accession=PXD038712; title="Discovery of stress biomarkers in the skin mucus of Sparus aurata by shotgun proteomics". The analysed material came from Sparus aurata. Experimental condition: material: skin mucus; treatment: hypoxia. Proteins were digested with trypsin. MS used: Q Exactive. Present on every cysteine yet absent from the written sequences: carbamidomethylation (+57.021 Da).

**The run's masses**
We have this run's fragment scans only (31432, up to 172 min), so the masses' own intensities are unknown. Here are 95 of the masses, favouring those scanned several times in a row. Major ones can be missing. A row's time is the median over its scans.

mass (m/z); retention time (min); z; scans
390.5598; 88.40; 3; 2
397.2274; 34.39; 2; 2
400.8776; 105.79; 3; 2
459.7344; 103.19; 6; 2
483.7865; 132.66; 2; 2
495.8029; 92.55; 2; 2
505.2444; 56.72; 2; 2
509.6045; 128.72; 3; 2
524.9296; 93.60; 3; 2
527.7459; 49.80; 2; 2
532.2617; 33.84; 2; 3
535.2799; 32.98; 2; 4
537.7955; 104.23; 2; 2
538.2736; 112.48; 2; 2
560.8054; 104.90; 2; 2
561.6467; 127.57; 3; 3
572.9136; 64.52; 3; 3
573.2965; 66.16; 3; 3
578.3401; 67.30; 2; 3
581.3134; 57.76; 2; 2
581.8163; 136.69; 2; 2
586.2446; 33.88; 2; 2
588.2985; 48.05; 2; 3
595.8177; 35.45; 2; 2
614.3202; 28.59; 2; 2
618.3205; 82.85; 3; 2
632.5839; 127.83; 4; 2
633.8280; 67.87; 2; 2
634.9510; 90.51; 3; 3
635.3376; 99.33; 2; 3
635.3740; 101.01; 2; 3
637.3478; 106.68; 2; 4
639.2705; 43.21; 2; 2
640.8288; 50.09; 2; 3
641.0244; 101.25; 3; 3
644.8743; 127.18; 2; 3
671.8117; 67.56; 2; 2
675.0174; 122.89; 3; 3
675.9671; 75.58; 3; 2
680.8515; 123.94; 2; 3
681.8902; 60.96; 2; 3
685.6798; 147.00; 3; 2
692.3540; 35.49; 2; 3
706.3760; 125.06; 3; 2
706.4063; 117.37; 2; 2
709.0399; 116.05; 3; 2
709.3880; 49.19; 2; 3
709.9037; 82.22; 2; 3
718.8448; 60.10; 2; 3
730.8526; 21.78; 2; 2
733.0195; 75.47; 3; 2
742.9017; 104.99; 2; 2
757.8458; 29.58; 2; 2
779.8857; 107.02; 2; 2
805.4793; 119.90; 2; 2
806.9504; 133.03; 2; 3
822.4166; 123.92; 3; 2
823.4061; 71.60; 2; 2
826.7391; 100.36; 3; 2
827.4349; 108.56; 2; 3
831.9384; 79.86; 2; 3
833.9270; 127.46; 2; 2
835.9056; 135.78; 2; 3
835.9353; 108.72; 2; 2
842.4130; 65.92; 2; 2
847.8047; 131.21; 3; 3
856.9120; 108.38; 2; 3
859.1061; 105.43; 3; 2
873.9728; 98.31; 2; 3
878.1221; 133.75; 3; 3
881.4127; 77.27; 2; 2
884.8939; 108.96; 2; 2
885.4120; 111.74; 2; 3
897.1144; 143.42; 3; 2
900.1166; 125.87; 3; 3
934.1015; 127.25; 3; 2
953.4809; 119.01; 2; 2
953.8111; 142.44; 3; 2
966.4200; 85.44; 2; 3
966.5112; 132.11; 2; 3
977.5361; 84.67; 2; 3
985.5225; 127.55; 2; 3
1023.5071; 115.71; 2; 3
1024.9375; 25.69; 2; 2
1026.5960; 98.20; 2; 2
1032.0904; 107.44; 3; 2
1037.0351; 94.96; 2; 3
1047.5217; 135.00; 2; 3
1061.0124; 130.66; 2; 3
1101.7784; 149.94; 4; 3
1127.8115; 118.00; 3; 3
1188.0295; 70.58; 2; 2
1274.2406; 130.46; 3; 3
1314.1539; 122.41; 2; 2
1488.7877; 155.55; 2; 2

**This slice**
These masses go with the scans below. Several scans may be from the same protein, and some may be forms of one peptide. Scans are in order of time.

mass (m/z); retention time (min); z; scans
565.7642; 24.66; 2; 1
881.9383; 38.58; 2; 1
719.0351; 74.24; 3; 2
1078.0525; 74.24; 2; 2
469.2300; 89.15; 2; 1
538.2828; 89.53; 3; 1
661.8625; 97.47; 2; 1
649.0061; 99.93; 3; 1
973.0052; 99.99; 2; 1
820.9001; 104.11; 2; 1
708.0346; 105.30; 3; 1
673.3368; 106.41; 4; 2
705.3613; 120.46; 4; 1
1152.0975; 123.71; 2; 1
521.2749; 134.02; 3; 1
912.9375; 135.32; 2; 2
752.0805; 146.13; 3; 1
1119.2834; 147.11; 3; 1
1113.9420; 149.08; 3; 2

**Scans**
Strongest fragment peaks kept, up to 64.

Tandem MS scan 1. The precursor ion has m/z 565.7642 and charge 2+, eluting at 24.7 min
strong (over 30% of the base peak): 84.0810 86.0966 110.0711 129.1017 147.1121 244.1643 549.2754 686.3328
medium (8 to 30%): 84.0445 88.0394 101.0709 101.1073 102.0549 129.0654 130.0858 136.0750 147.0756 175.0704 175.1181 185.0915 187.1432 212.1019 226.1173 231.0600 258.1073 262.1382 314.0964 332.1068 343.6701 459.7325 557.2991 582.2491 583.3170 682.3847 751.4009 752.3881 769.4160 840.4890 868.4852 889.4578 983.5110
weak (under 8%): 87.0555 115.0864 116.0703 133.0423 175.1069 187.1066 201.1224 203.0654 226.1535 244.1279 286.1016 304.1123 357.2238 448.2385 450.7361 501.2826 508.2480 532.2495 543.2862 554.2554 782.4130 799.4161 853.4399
Fragment ions: 175.1181 y1, 549.2754 y4, 686.3328 y5, 343.6701 y5^2, 799.4161 y6, 450.7361 y7^2, 508.2480 y8^2, 231.0600 b2, 332.1068 b3, 582.2491 b5, 532.2495 y4-NH3, 314.0964 b3-H2O, 88.0394 a1, 203.0654 a2, 304.1123 a3, 554.2554 a5, 212.1019 internal PN, 86.0966 imm(L/I), 87.0555 imm(N), 110.0711 imm(H), 136.0750 imm(Y)
Assignment: DDTIHPNYR, 0.99
Protein: Calpastatin (cast, A0A671UB68)

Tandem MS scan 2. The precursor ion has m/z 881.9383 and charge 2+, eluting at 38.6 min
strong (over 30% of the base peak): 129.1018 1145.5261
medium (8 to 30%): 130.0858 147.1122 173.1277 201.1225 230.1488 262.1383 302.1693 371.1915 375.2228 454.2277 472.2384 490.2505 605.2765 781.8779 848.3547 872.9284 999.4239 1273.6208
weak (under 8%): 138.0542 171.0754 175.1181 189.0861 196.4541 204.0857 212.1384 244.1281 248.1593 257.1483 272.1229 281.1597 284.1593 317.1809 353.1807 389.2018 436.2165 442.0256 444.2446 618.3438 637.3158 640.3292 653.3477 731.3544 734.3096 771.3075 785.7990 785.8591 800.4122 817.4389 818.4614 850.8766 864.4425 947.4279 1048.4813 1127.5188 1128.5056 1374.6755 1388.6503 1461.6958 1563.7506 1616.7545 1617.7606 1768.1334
Fragment ions: 147.1122 y1, 262.1383 y2, 375.2228 y3, 605.2765 y5, 734.3096 y6, 848.3547 y7, 947.4279 y8, 1048.4813 y9, 1145.5261 y10, 1374.6755 y12, 1461.6958 y13, 731.3544 y13^2, 781.8779 y14^2, 201.1225 b2, 302.1693 b3, 389.2018 b4, 490.2505 b5, 618.3438 b6, 1273.6208 b12, 637.3158 b12^2, 1388.6503 b13, 1616.7545 b15, 129.1018 y1-H2O, 130.0858 y1-NH3, 244.1281 y2-H2O, 1127.5188 y10-H2O, 1128.5056 y10-NH3, 284.1593 b3-H2O, 371.1915 b4-H2O, 472.2384 b5-H2O, 173.1277 a2, 872.9284 parent-H2O^2, 171.0754 internal TS-H2O, 189.0861 internal TS, 212.1384 internal TK-H2O, 230.1488 internal TK, 317.1809 internal STK, 1617.7606 b15 M+1
Assignment: SLTSTKPTVNEDDLDK, 0.99
Protein: a variant or close relative of vesicle-fusing ATPase (VPS4B, A0A671YY05)

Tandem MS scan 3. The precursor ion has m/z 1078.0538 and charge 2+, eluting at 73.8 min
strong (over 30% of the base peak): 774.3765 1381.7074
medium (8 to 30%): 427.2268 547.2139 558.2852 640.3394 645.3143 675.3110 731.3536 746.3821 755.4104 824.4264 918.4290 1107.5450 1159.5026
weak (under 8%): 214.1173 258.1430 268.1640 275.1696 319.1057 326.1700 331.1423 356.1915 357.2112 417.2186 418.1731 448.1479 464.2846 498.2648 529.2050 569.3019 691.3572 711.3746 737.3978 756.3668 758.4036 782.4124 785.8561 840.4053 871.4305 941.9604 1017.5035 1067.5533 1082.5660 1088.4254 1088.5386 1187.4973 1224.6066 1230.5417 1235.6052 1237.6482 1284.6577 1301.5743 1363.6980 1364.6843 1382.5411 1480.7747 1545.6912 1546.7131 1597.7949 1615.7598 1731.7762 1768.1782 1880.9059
Fragment ions: 275.1696 y2, 558.2852 y5, 645.3143 y6, 758.4036 y7, 918.4290 y8, 1017.5035 y9, 1088.5386 y10, 1284.6577 y12, 1381.7074 y13, 691.3572 y13^2, 1480.7747 y14, 357.2112 b3, 675.3110 b6, 774.3765 b7, 871.4305 b8, 1067.5533 b10, 1237.6482 b12, 1597.7949 b15, 1880.9059 b18, 258.1430 y2-NH3, 1363.6980 y13-H2O, 1364.6843 y13-NH3, 756.3668 b7-H2O, 746.3821 a7, 268.1640 internal AVP, 319.1057 internal SCA, 331.1423 internal CAV, 418.1731 internal SCAV, 448.1479 internal ESCA, 464.2846 internal PPVAV
Assignment: KVESCAVPPVAVCLSPADQK, 0.90
Protein: Calpastatin (cast, A0A671UB68)

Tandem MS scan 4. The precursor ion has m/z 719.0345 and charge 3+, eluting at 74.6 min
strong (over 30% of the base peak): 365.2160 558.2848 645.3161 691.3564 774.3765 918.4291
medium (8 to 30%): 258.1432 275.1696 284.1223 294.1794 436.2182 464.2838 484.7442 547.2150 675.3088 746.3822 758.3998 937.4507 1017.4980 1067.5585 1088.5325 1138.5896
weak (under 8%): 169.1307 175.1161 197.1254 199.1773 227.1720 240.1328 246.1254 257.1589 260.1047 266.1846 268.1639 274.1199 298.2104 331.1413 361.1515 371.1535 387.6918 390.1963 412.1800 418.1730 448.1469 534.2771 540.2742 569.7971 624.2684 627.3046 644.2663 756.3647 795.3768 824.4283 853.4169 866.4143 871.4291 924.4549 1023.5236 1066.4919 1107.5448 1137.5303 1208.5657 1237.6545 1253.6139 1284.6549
The same neutral mass as scan 3, at another charge. Recurring here: that scan's y5, y6, y7, y8, y9, y10, y12 and y13^2.
Fragment ions: 275.1696 y2, 390.1963 y3, 558.2848 y5, 645.3161 y6, 758.3998 y7, 918.4291 y8, 1017.4980 y9, 1088.5325 y10, 1284.6549 y12, 691.3564 y13^2, 675.3088 b6, 774.3765 b7, 387.6918 b7^2, 871.4291 b8, 436.2182 b8^2, 484.7442 b9^2, 1067.5585 b10, 534.2771 b10^2, 1138.5896 b11, 569.7971 b11^2, 1237.6545 b12, 257.1589 y2-H2O, 258.1432 y2-NH3, 540.2742 y5-H2O, 627.3046 y6-H2O, 756.3647 b7-H2O, 853.4169 b8-H2O, 746.3822 a7, 169.1307 internal VP-CO, 197.1254 internal VP, 246.1254 internal CL-CO, 260.1047 internal VC, 268.1639 internal AVP, 274.1199 internal CL, 284.1223 internal PAD, 294.1794 internal VPP, 331.1413 internal CAV, 361.1515 internal CLS, 365.2160 internal AVPP, 371.1535 internal SPAD, 412.1800 internal PADQ, 418.1730 internal SCAV, 448.1469 internal ESCA, 464.2838 internal PPVAV
Assignment: KVESCAVPPVAVCLSPADQK, 0.99
Protein: Calpastatin (cast, A0A671UB68)

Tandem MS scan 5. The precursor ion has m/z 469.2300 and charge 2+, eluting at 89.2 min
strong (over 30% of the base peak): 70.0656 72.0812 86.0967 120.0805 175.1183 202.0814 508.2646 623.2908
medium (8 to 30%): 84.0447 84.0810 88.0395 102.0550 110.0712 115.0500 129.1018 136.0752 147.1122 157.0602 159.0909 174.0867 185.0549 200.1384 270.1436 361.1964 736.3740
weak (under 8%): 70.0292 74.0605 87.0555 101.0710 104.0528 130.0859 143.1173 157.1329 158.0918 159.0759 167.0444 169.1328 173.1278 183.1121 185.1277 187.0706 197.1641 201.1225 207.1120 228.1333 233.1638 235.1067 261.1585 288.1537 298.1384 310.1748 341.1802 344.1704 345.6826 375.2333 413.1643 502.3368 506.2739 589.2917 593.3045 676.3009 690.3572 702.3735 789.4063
Fragment ions: 175.1183 y1, 361.1964 y2, 508.2646 y3, 623.2908 y4, 736.3740 y5, 202.0814 b2, 158.0918 y1-NH3, 344.1704 y2-NH3, 185.0549 b2-NH3, 298.1384 b3-NH3, 413.1643 b4-NH3, 174.0867 a2, 200.1384 internal NL-CO, 228.1333 internal NL, 86.0967 imm(L/I), 87.0555 imm(N), 88.0395 imm(D), 120.0805 imm(F), 159.0909 imm(W)
Assignment: SNLDFWR, 0.99
Protein: GDP-L-fucose synthase (GFUS, A0A671VU79)

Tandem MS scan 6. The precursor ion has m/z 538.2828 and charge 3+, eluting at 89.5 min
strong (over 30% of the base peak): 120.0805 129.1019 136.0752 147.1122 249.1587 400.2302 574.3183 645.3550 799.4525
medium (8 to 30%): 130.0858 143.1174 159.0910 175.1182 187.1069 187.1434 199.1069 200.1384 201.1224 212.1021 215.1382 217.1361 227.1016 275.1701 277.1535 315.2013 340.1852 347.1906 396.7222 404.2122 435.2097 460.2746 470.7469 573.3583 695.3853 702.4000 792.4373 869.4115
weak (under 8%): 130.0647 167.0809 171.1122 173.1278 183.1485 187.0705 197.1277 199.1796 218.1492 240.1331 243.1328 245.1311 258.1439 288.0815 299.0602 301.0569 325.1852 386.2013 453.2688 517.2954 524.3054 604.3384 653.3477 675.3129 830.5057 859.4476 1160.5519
Fragment ions: 147.1122 y1, 218.1492 y2, 275.1701 y3, 404.2122 y4, 517.2954 y5, 574.3183 y6, 645.3550 y7, 859.4476 y9, 1160.5519 y11, 212.1021 b2, 325.1852 b3, 869.4115 b7, 435.2097 b7^2, 129.1019 y1-H2O, 130.0858 y1-NH3, 200.1384 y2-H2O, 201.1224 y2-NH3, 258.1439 y3-NH3, 386.2013 y4-H2O, 159.0910 imm(W)
Assignment: PNIKWDDVAGLEGAK, 0.99
Protein: vesicle-fusing ATPase (VPS4B, A0A671YY05) (or a close relative)

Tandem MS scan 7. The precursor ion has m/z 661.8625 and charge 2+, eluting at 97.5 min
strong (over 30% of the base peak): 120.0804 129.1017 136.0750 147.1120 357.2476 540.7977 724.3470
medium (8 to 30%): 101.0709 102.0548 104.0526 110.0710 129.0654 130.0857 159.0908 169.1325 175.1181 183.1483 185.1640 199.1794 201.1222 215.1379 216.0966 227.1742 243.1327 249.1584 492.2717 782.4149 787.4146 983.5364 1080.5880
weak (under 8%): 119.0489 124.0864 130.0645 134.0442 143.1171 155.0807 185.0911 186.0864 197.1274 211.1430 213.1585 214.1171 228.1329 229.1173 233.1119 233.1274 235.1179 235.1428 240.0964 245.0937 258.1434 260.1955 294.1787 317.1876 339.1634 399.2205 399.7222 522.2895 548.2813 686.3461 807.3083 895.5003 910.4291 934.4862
Fragment ions: 147.1120 y1, 260.1955 y2, 357.2476 y3, 787.4146 y7, 983.5364 y9, 492.2717 y9^2, 1080.5880 y10, 540.7977 y10^2, 243.1327 b2, 129.1017 y1-H2O, 130.0857 y1-NH3, 215.1379 a2, 294.1787 internal PPV, 522.2895 internal PPVLD, 102.0548 imm(E)
Assignment: LEPPVLDSDPLK, 0.99
Protein: Calpastatin (cast, A0A671UB68)

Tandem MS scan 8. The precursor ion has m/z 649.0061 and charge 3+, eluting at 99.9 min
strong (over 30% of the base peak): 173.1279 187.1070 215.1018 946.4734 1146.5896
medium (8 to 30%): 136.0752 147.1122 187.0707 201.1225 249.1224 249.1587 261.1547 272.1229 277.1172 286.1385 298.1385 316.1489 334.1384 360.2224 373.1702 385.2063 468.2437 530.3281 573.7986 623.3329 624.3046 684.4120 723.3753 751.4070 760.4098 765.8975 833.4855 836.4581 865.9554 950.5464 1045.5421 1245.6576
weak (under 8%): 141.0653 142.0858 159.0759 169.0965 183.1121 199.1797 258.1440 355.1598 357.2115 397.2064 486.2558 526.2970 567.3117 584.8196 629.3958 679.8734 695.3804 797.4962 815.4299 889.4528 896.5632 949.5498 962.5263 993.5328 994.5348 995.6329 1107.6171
Fragment ions: 147.1122 y1, 760.4098 y6, 889.4528 y7, 946.4734 y8, 1045.5421 y9, 1146.5896 y10, 573.7986 y10^2, 1245.6576 y11, 623.3329 y11^2, 679.8734 y12^2, 765.8975 y14^2, 815.4299 y15^2, 865.9554 y16^2, 215.1018 b2, 316.1489 b3, 298.1385 b3-H2O, 397.2064 b4-H2O, 187.1070 a2, 159.0759 internal GE-CO, 173.1279 internal VT-CO, 183.1121 internal VT-H2O, 187.0707 internal GE, 201.1225 internal VT, 258.1440 internal TVG, 272.1229 internal VGD, 286.1385 internal GDI, 357.2115 internal VTVG, 373.1702 internal TVGD, 385.2063 internal VGDI
Assignment: DVTVGDIVTVGECRPLSK, 0.99
Protein: Small ribosomal subunit protein uS17 (RPS11, A0A671Y901)

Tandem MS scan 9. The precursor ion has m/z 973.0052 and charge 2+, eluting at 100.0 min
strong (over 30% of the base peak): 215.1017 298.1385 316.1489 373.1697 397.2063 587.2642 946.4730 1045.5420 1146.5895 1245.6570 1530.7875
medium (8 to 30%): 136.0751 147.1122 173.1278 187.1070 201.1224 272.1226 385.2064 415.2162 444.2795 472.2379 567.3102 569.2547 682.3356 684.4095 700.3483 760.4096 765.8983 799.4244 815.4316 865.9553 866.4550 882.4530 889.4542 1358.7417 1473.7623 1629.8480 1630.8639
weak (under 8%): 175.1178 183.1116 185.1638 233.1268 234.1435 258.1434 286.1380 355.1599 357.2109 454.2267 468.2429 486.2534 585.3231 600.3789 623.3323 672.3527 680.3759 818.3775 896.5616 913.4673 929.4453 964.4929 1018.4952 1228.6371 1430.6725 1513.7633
Same neutral mass as scan 8, in a different charge state and at about the same time. The peaks in common include scan 8's y8, y9, y10, y11, y11^2, y14^2, y15^2 and y16^2.
Fragment ions: 147.1122 y1, 234.1435 y2, 444.2795 y4, 600.3789 y5, 760.4096 y6, 889.4542 y7, 946.4730 y8, 1045.5420 y9, 1146.5895 y10, 1245.6570 y11, 623.3323 y11^2, 1358.7417 y12, 1473.7623 y13, 1530.7875 y14, 765.8983 y14^2, 1629.8480 y15, 815.4316 y15^2, 865.9553 y16^2, 215.1017 b2, 316.1489 b3, 415.2162 b4, 472.2379 b5, 587.2642 b6, 700.3483 b7, 929.4453 y8-NH3, 1228.6371 y11-NH3, 1513.7633 y14-NH3, 298.1385 b3-H2O, 397.2063 b4-H2O, 454.2267 b5-H2O, 569.2547 b6-H2O, 682.3356 b7-H2O, 882.4530 b9-H2O, 187.1070 a2, 672.3527 a7, 964.4929 parent-NH3^2, 173.1278 internal VT-CO, 183.1116 internal VT-H2O, 201.1224 internal VT, 258.1434 internal TVG, 272.1226 internal VGD, 286.1380 internal GDI, 357.2109 internal VTVG, 373.1697 internal TVGD, 385.2064 internal VGDI, 866.4550 y16^2 M+1, 1630.8639 y15 M+1
Assignment: DVTVGDIVTVGECRPLSK, 0.99
Protein: Small ribosomal subunit protein uS17 (RPS11, A0A671Y901)

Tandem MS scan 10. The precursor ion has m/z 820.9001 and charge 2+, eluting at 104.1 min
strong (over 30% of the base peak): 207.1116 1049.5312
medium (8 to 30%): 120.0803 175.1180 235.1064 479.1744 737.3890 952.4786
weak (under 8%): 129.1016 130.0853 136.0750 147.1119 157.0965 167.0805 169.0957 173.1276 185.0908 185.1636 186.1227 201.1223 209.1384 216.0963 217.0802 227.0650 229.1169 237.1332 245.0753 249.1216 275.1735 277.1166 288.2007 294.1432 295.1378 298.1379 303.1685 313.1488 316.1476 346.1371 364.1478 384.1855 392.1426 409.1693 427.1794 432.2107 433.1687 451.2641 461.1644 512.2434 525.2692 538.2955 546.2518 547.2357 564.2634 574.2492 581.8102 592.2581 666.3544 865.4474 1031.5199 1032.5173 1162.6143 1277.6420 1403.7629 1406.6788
Fragment ions: 175.1180 y1, 288.2007 y2, 451.2641 y3, 538.2955 y4, 666.3544 y5, 737.3890 y6, 865.4474 y7, 952.4786 y8, 1049.5312 y9, 525.2692 y9^2, 1162.6143 y10, 581.8102 y10^2, 1277.6420 y11, 1406.6788 y12, 235.1064 b2, 364.1478 b3, 479.1744 b4, 592.2581 b5, 1031.5199 y9-H2O, 346.1371 b3-H2O, 461.1644 b4-H2O, 574.2492 b5-H2O, 207.1116 a2, 564.2634 a5, 157.0965 internal PS-CO, 167.0805 internal PS-H2O, 185.0908 internal PS, 201.1223 internal DL-CO, 216.0963 internal SQ, 217.0802 internal ED-CO, 227.0650 internal ED-H2O, 229.1169 internal DL, 245.0753 internal ED, 249.1216 internal FE-CO, 277.1166 internal FE, 295.1378 internal PSQ-H2O, 313.1488 internal PSQ, 384.1855 internal PSQA, 392.1426 internal FED, 512.2434 internal PSQAQ, 120.0803 imm(F), 136.0750 imm(Y)
Assignment: SFEDLPSQAQSYIR, 0.99
Protein: Adenylosuccinate synthetase (adssl, A0A671TPA6)

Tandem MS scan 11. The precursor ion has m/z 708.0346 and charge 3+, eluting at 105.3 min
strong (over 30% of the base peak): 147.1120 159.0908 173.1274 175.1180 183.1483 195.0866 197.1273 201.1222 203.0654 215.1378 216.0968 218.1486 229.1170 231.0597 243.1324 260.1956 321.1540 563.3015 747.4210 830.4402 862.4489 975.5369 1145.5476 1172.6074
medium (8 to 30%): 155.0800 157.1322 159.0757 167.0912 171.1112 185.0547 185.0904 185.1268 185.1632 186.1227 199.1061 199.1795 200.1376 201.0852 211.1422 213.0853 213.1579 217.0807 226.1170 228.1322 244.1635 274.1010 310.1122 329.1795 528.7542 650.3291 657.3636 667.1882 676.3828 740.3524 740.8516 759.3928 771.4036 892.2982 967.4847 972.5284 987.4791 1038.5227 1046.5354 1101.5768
Fragment ions: 147.1120 y1, 260.1956 y2, 563.3015 y5, 676.3828 y6, 747.4210 y7, 862.4489 y8, 975.5369 y9, 657.3636 b6, 771.4036 b8, 987.4791 b10, 1145.5476 b12, 155.0800 b2-H2O, 528.7542 b11-H2O^2, 216.0968 internal GGT, 274.1010 internal GTD, 329.1795 internal QLS
Assignment: TARQLSGGTDSALDALSDTLK as its M+2 isotope, 0.99
Protein: Calpastatin (cast, A0A671UB68)

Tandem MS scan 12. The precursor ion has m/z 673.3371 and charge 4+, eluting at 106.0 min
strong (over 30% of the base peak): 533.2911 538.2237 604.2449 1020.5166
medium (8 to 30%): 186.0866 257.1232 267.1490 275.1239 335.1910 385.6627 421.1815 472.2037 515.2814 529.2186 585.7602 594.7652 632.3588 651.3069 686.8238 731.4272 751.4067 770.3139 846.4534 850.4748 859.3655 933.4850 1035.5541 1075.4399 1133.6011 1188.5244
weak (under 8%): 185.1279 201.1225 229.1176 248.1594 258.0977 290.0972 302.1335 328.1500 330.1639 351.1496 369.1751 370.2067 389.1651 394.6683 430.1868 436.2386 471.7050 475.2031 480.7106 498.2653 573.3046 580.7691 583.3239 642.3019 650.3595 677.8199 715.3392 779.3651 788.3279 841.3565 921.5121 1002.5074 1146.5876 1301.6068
Fragment ions: 248.1594 y2, 335.1910 y3, 436.2386 y4, 533.2911 y5, 267.1490 y5^2, 632.3588 y6, 731.4272 y7, 846.4534 y8, 933.4850 y9, 1020.5166 y10, 1133.6011 y11, 275.1239 b2, 475.2031 b4, 604.2449 b5, 351.1496 b6^2, 788.3279 b7, 394.6683 b7^2, 859.3655 b8, 430.1868 b8^2, 480.7106 b9^2, 1075.4399 b10, 538.2237 b10^2, 1188.5244 b11, 594.7652 b11^2, 1301.6068 b12, 651.3069 b12^2, 686.8238 b13^2, 715.3392 b14^2, 779.3651 b15^2, 515.2814 y5-H2O, 1002.5074 y10-H2O, 328.1500 b3-H2O, 770.3139 b7-H2O, 385.6627 b7-H2O^2, 841.3565 b8-H2O, 421.1815 b8-H2O^2, 471.7050 b9-H2O^2, 529.2186 b10-H2O^2, 585.7602 b11-H2O^2, 642.3019 b12-H2O^2, 677.8199 b13-H2O^2, 185.1279 internal LA, 186.0866 internal GQ, 201.1225 internal LS, 229.1176 internal DL, 257.1232 internal AGQ, 290.0972 internal SSD, 302.1335 internal SDV, 330.1639 internal TDL, 370.2067 internal LAGQ, 389.1651 internal SSDV, 472.2037 internal PSATD
Assignment: HHAEEPSATDLLAGQLSSDVVPTSTK, 0.99
Protein: Calpastatin (cast, A0A671UB68)

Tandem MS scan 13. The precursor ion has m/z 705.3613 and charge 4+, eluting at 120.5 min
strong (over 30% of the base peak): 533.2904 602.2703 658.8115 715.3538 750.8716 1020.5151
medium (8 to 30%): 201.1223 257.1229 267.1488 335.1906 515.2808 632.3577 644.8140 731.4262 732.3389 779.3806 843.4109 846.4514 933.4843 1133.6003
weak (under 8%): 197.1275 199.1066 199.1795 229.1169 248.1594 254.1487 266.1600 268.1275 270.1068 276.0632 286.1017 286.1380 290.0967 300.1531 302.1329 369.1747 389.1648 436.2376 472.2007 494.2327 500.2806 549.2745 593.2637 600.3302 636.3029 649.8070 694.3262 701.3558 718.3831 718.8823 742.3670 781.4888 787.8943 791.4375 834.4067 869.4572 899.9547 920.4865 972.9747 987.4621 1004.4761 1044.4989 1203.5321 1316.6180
Compared with scan 12, this peptide measures about 128.10 Da heavier. Shared peaks include that scan's y5, y5^2, y6, y7, y8, y9, y10 and y11. Shifted by that mass, divided by the ion's charge: scan 12's b5 to 732.3389 (b6 here), b8 to 987.4621 (b9 here), b8^2 to 494.2327 (b9^2 here), b10 to 1203.5321 (b11 here), b10^2 to 602.2703 (b11^2 here).
Fragment ions: 248.1594 y2, 335.1906 y3, 436.2376 y4, 533.2904 y5, 267.1488 y5^2, 632.3577 y6, 731.4262 y7, 846.4514 y8, 933.4843 y9, 1020.5151 y10, 1133.6003 y11, 266.1600 b2, 732.3389 b6, 987.4621 b9, 494.2327 b9^2, 1203.5321 b11, 602.2703 b11^2, 1316.6180 b12, 658.8115 b12^2, 715.3538 b13^2, 750.8716 b14^2, 779.3806 b15^2, 843.4109 b16^2, 899.9547 b17^2, 1044.4989 b20^2, 515.2808 y5-H2O, 229.1169 b4-NH3^2, 593.2637 b11-H2O^2, 649.8070 b12-H2O^2, 834.4067 b16-H2O^2, 197.1275 internal VP, 199.1066 internal PT, 201.1223 internal LS, 257.1229 internal AGQ, 268.1275 internal PTS-H2O, 286.1380 internal PTS, 290.0967 internal SSD, 302.1329 internal SDV, 389.1648 internal SSDV, 472.2007 internal PSATD
Assignment: KHHAEEPSATDLLAGQLSSDVVPTSTK, 0.99
Protein: Calpastatin (cast, A0A671UB68)

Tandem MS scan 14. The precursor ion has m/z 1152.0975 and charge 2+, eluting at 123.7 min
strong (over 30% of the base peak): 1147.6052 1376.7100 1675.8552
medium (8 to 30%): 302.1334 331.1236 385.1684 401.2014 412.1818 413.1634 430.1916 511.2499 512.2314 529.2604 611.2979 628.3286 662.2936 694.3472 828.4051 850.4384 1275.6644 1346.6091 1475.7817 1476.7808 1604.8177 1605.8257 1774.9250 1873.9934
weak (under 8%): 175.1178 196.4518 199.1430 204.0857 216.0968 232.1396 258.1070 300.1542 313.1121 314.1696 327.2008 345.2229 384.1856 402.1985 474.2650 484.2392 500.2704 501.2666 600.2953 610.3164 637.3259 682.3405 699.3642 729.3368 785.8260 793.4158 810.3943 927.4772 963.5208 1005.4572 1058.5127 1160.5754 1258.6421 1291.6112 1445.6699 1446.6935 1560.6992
Fragment ions: 175.1178 y1, 232.1396 y2, 345.2229 y3, 474.2650 y4, 637.3259 y5, 694.3472 y6, 793.4158 y7, 850.4384 y8, 963.5208 y9, 1147.6052 y11, 1275.6644 y12, 1376.7100 y13, 1475.7817 y14, 1604.8177 y15, 1675.8552 y16, 1774.9250 y17, 1873.9934 y18, 216.0968 b2, 331.1236 b3, 430.1916 b4, 529.2604 b5, 628.3286 b6, 699.3642 b7, 828.4051 b8, 927.4772 b9, 1258.6421 y12-NH3, 313.1121 b3-H2O, 412.1818 b4-H2O, 413.1634 b4-NH3, 511.2499 b5-H2O, 512.2314 b5-NH3, 610.3164 b6-H2O, 611.2979 b6-NH3, 682.3405 b7-NH3, 810.3943 b8-H2O, 402.1985 a4, 501.2666 a5, 199.1430 internal VV, 300.1542 internal VAE, 302.1334 internal SDV, 314.1696 internal DVV, 327.2008 internal LGVG, 401.2014 internal SDVV, 1476.7808 y14 M+1, 1605.8257 y15 M+1
Assignment: QSDVVVAEVTQPSLGVGYELGR, 0.99
Protein: 2'-deoxynucleoside 5'-phosphate N-hydrolase 1 (DNPH1, A0A671Y4A6)

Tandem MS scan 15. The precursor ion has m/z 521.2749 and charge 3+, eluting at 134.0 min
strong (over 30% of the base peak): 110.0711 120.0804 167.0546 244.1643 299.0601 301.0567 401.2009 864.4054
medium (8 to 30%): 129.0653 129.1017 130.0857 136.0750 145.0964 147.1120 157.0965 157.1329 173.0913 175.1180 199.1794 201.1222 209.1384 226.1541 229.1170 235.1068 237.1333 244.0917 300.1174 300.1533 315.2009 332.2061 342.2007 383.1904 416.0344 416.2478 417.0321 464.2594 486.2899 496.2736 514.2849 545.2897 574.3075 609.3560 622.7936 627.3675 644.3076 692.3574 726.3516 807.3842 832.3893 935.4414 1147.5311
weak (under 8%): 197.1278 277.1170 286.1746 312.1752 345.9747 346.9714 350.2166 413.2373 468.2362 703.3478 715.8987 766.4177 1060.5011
Fragment ions: 147.1120 y1, 244.1643 y2, 315.2009 y3, 416.2478 y4, 545.2897 y5, 692.3574 y6, 807.3842 y7, 864.4054 y8, 935.4414 y9, 173.0913 b2, 286.1746 b3, 401.2009 b4, 514.2849 b5, 627.3675 b6, 129.1017 y1-H2O, 130.0857 y1-NH3, 226.1541 y2-H2O, 383.1904 b4-H2O, 496.2736 b5-H2O, 609.3560 b6-H2O, 145.0964 a2, 486.2899 a5, 129.0653 internal AG, 201.1222 internal LD-CO, 229.1170 internal LD, 244.0917 internal AGD, 277.1170 internal FE, 300.1533 internal ALD, 342.2007 internal LDL, 413.2373 internal ALDL, 120.0804 imm(F)
Assignment: TALDLLAGDFETAPK, 0.99
Protein: Calpastatin (cast, A0A671UB68)

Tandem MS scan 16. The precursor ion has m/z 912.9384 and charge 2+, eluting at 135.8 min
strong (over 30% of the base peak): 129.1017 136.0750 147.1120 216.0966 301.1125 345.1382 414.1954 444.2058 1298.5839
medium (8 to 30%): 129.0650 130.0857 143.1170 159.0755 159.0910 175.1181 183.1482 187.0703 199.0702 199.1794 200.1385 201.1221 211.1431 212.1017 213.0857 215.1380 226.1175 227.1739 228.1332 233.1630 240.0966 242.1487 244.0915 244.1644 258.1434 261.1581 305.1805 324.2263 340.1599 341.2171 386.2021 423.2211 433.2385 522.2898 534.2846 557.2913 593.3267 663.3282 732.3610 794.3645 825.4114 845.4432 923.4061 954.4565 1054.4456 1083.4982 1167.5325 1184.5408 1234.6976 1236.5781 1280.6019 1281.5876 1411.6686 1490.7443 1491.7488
Fragment ions: 147.1120 y1, 423.2211 y3, 522.2898 y4, 593.3267 y5, 825.4114 y7, 954.4565 y8, 1083.4982 y9, 1184.5408 y10, 1298.5839 y11, 1411.6686 y12, 187.0703 b2, 301.1125 b3, 414.1954 b4, 129.1017 y1-H2O, 130.0857 y1-NH3, 258.1434 y2-H2O, 159.0755 a2, 386.2021 a4, 341.2171 internal NLL, 345.1382 internal NTE
Assignment: DANLLNTEETMAVFEK, 0.99
Protein: GDP-L-fucose synthase (GFUS, A0A671VU79)

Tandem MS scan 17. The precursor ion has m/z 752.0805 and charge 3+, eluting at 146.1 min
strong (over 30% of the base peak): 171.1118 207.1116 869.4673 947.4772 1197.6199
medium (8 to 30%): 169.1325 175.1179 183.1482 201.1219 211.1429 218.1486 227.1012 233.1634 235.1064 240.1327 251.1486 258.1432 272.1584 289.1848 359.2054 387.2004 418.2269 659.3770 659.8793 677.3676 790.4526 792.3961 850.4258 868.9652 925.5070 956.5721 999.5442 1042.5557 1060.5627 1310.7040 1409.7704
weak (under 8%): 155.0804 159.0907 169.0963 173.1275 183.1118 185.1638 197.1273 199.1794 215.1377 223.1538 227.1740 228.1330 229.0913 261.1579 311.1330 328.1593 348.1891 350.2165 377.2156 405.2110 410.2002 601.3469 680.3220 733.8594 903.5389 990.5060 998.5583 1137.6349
Fragment ions: 218.1486 y2, 289.1848 y3, 418.2269 y4, 680.3220 y6, 850.4258 y8, 947.4772 y9, 1060.5627 y10, 1197.6199 y11, 1310.7040 y12, 1409.7704 y13, 868.9652 y17^2, 925.5070 y18^2, 1042.5557 y20^2, 171.1118 b2, 258.1432 b3, 405.2110 b4, 201.1219 y2-NH3, 272.1584 y3-NH3, 240.1327 b3-H2O, 387.2004 b4-H2O, 377.2156 a4, 155.0804 internal PG, 183.1482 internal LP-CO, 207.1116 internal SF-CO, 211.1429 internal LP, 223.1538 internal IH-CO, 229.0913 internal GNG, 233.1634 internal FI-CO, 235.1064 internal SF, 251.1486 internal IH, 261.1579 internal FI, 328.1593 internal GNGV, 348.1891 internal SFI, 350.2165 internal VIH, 869.4673 y17^2 M+1
Assignment: AVSFIGNGVVIHLPGLFDEAAK, 0.99
Protein: Adenylosuccinate synthetase (adssl, A0A671TPA6)

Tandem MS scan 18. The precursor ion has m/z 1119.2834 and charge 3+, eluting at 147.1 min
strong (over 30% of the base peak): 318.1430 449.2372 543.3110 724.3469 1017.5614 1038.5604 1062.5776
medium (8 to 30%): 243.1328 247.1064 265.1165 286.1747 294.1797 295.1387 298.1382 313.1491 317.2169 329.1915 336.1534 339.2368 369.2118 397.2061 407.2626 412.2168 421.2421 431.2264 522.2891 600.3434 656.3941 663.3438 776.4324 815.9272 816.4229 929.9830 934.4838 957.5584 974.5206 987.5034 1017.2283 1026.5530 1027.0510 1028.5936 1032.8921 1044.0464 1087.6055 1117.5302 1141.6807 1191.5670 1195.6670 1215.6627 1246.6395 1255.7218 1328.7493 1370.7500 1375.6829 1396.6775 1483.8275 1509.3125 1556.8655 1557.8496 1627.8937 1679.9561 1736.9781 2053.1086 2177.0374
Fragment ions: 317.2169 y3, 543.3110 y5, 656.3941 y6, 957.5584 y9, 1028.5936 y10, 1141.6807 y11, 1255.7218 y12, 1370.7500 y13, 1483.8275 y14, 1679.9561 y16, 1736.9781 y17, 1026.5530 y20^2, 1195.6670 y23^2, 1038.5604 y30^3, 243.1328 b2, 294.1797 internal PPV, 298.1382 internal PEA, 339.2368 internal PLK, 397.2061 internal PEAV, 407.2626 internal PPVL, 522.2891 internal PPVLD, 1027.0510 y20^2 M+1
Assignment: LEPPVLDSDPLKPM(+15.99)AGPVLDNLASTLLPEAVK, 0.90
Protein: Calpastatin (cast, A0A671UB68)
Likely co-fragmented peptide: YTAIIPTNVFGPYDNFNIENGHVLSALMNK [z=3] - 265.1165 b2, 336.1534 b3, 449.2372 b4, 663.3438 y6, 776.4324 y7

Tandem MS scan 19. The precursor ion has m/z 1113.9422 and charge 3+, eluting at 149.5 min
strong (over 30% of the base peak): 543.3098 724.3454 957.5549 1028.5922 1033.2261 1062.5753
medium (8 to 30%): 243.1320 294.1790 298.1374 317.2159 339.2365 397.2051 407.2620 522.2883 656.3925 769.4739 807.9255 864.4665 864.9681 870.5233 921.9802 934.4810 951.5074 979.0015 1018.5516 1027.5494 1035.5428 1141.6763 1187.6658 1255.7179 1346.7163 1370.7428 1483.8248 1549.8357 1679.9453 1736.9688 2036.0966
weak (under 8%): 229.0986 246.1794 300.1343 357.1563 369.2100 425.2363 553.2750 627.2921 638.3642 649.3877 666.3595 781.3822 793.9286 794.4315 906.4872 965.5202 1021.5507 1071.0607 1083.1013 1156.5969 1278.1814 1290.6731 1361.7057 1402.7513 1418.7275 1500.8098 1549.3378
Compared with scan 18, this peptide measures about 16.02 Da lighter. Recurring here: scan 18's y9, y10, y11, y12, y13, y14, y16 and y17. Moved by the same mass, divided by the ion's charge: scan 18's y20^2 to 1018.5516, y23^2 to 1187.6658, y30^3 to 1033.2261.
Fragment ions: 246.1794 y2, 317.2159 y3, 543.3098 y5, 656.3925 y6, 769.4739 y7, 870.5233 y8, 957.5549 y9, 1028.5922 y10, 1141.6763 y11, 1255.7179 y12, 1370.7428 y13, 1483.8248 y14, 1679.9453 y16, 1736.9688 y17, 2036.0966 y20, 1018.5516 y20^2, 1187.6658 y23^2, 1402.7513 y27^2, 1500.8098 y29^2, 1549.3378 y30^2, 1033.2261 y30^3, 243.1320 b2, 649.3877 b6, 1156.5969 b22^2, 229.0986 internal PM, 294.1790 internal PPV, 298.1374 internal PEA, 300.1343 internal PMA, 339.2365 internal PLK, 357.1563 internal PMAG, 397.2051 internal PEAV, 407.2620 internal PPVL, 425.2363 internal PVLD, 522.2883 internal PPVLD, 553.2750 internal PMAGPV, 627.2921 internal PVLDSD, 638.3642 internal PLKPMA, 1549.8357 y30^2 M+1
Assignment: LEPPVLDSDPLKPMAGPVLDNLASTLLPEAVK, 0.99
Protein: Calpastatin (cast, A0A671UB68)

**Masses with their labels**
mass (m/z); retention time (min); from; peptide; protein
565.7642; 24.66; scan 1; DDTIHPNYR; cast
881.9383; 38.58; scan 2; SLTSTKPTVNEDDLDK; a variant or close relative of VPS4B
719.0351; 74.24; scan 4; KVESCAVPPVAVCLSPADQK; cast
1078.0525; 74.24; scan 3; KVESCAVPPVAVCLSPADQK; cast
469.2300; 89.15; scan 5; SNLDFWR; GFUS
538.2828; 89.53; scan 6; PNIKWDDVAGLEGAK; VPS4B (or a close relative)
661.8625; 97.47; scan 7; LEPPVLDSDPLK; cast
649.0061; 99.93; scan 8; DVTVGDIVTVGECRPLSK; RPS11
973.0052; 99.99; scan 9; DVTVGDIVTVGECRPLSK; RPS11
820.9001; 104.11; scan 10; SFEDLPSQAQSYIR; adssl
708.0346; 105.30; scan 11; TARQLSGGTDSALDALSDTLK as its M+2 isotope; cast
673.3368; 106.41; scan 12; HHAEEPSATDLLAGQLSSDVVPTSTK; cast
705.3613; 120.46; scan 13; KHHAEEPSATDLLAGQLSSDVVPTSTK; cast
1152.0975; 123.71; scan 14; QSDVVVAEVTQPSLGVGYELGR; DNPH1
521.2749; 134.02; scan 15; TALDLLAGDFETAPK; cast
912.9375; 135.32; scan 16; DANLLNTEETMAVFEK; GFUS
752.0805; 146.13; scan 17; AVSFIGNGVVIHLPGLFDEAAK; adssl
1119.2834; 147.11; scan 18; LEPPVLDSDPLKPM(+15.99)AGPVLDNLASTLLPEAVK; cast
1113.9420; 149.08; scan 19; LEPPVLDSDPLKPMAGPVLDNLASTLLPEAVK; cast

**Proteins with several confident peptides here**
- Scans 1, 3, 4, 7, 11, 12, 13, 15, 18 and 19: 8 peptides of Calpastatin (cast, A0A671UB68). These scans cover residues 409-417, 495-514, 846-866, 937-951, 965-996 and 1014-1040 of its 1045 residues.
- Scans 2 and 6: 2 peptides of vesicle-fusing ATPase (VPS4B, A0A671YY05) or of its close relatives.
- Scans 5 and 16: 2 peptides of GDP-L-fucose synthase (GFUS, A0A671VU79). These scans cover residues 62-77 and 99-105 of its 338 residues.
- Scans 10 and 17: 2 peptides of Adenylosuccinate synthetase (adssl, A0A671TPA6). These scans cover residues 113-134 and 439-452 of its 478 residues.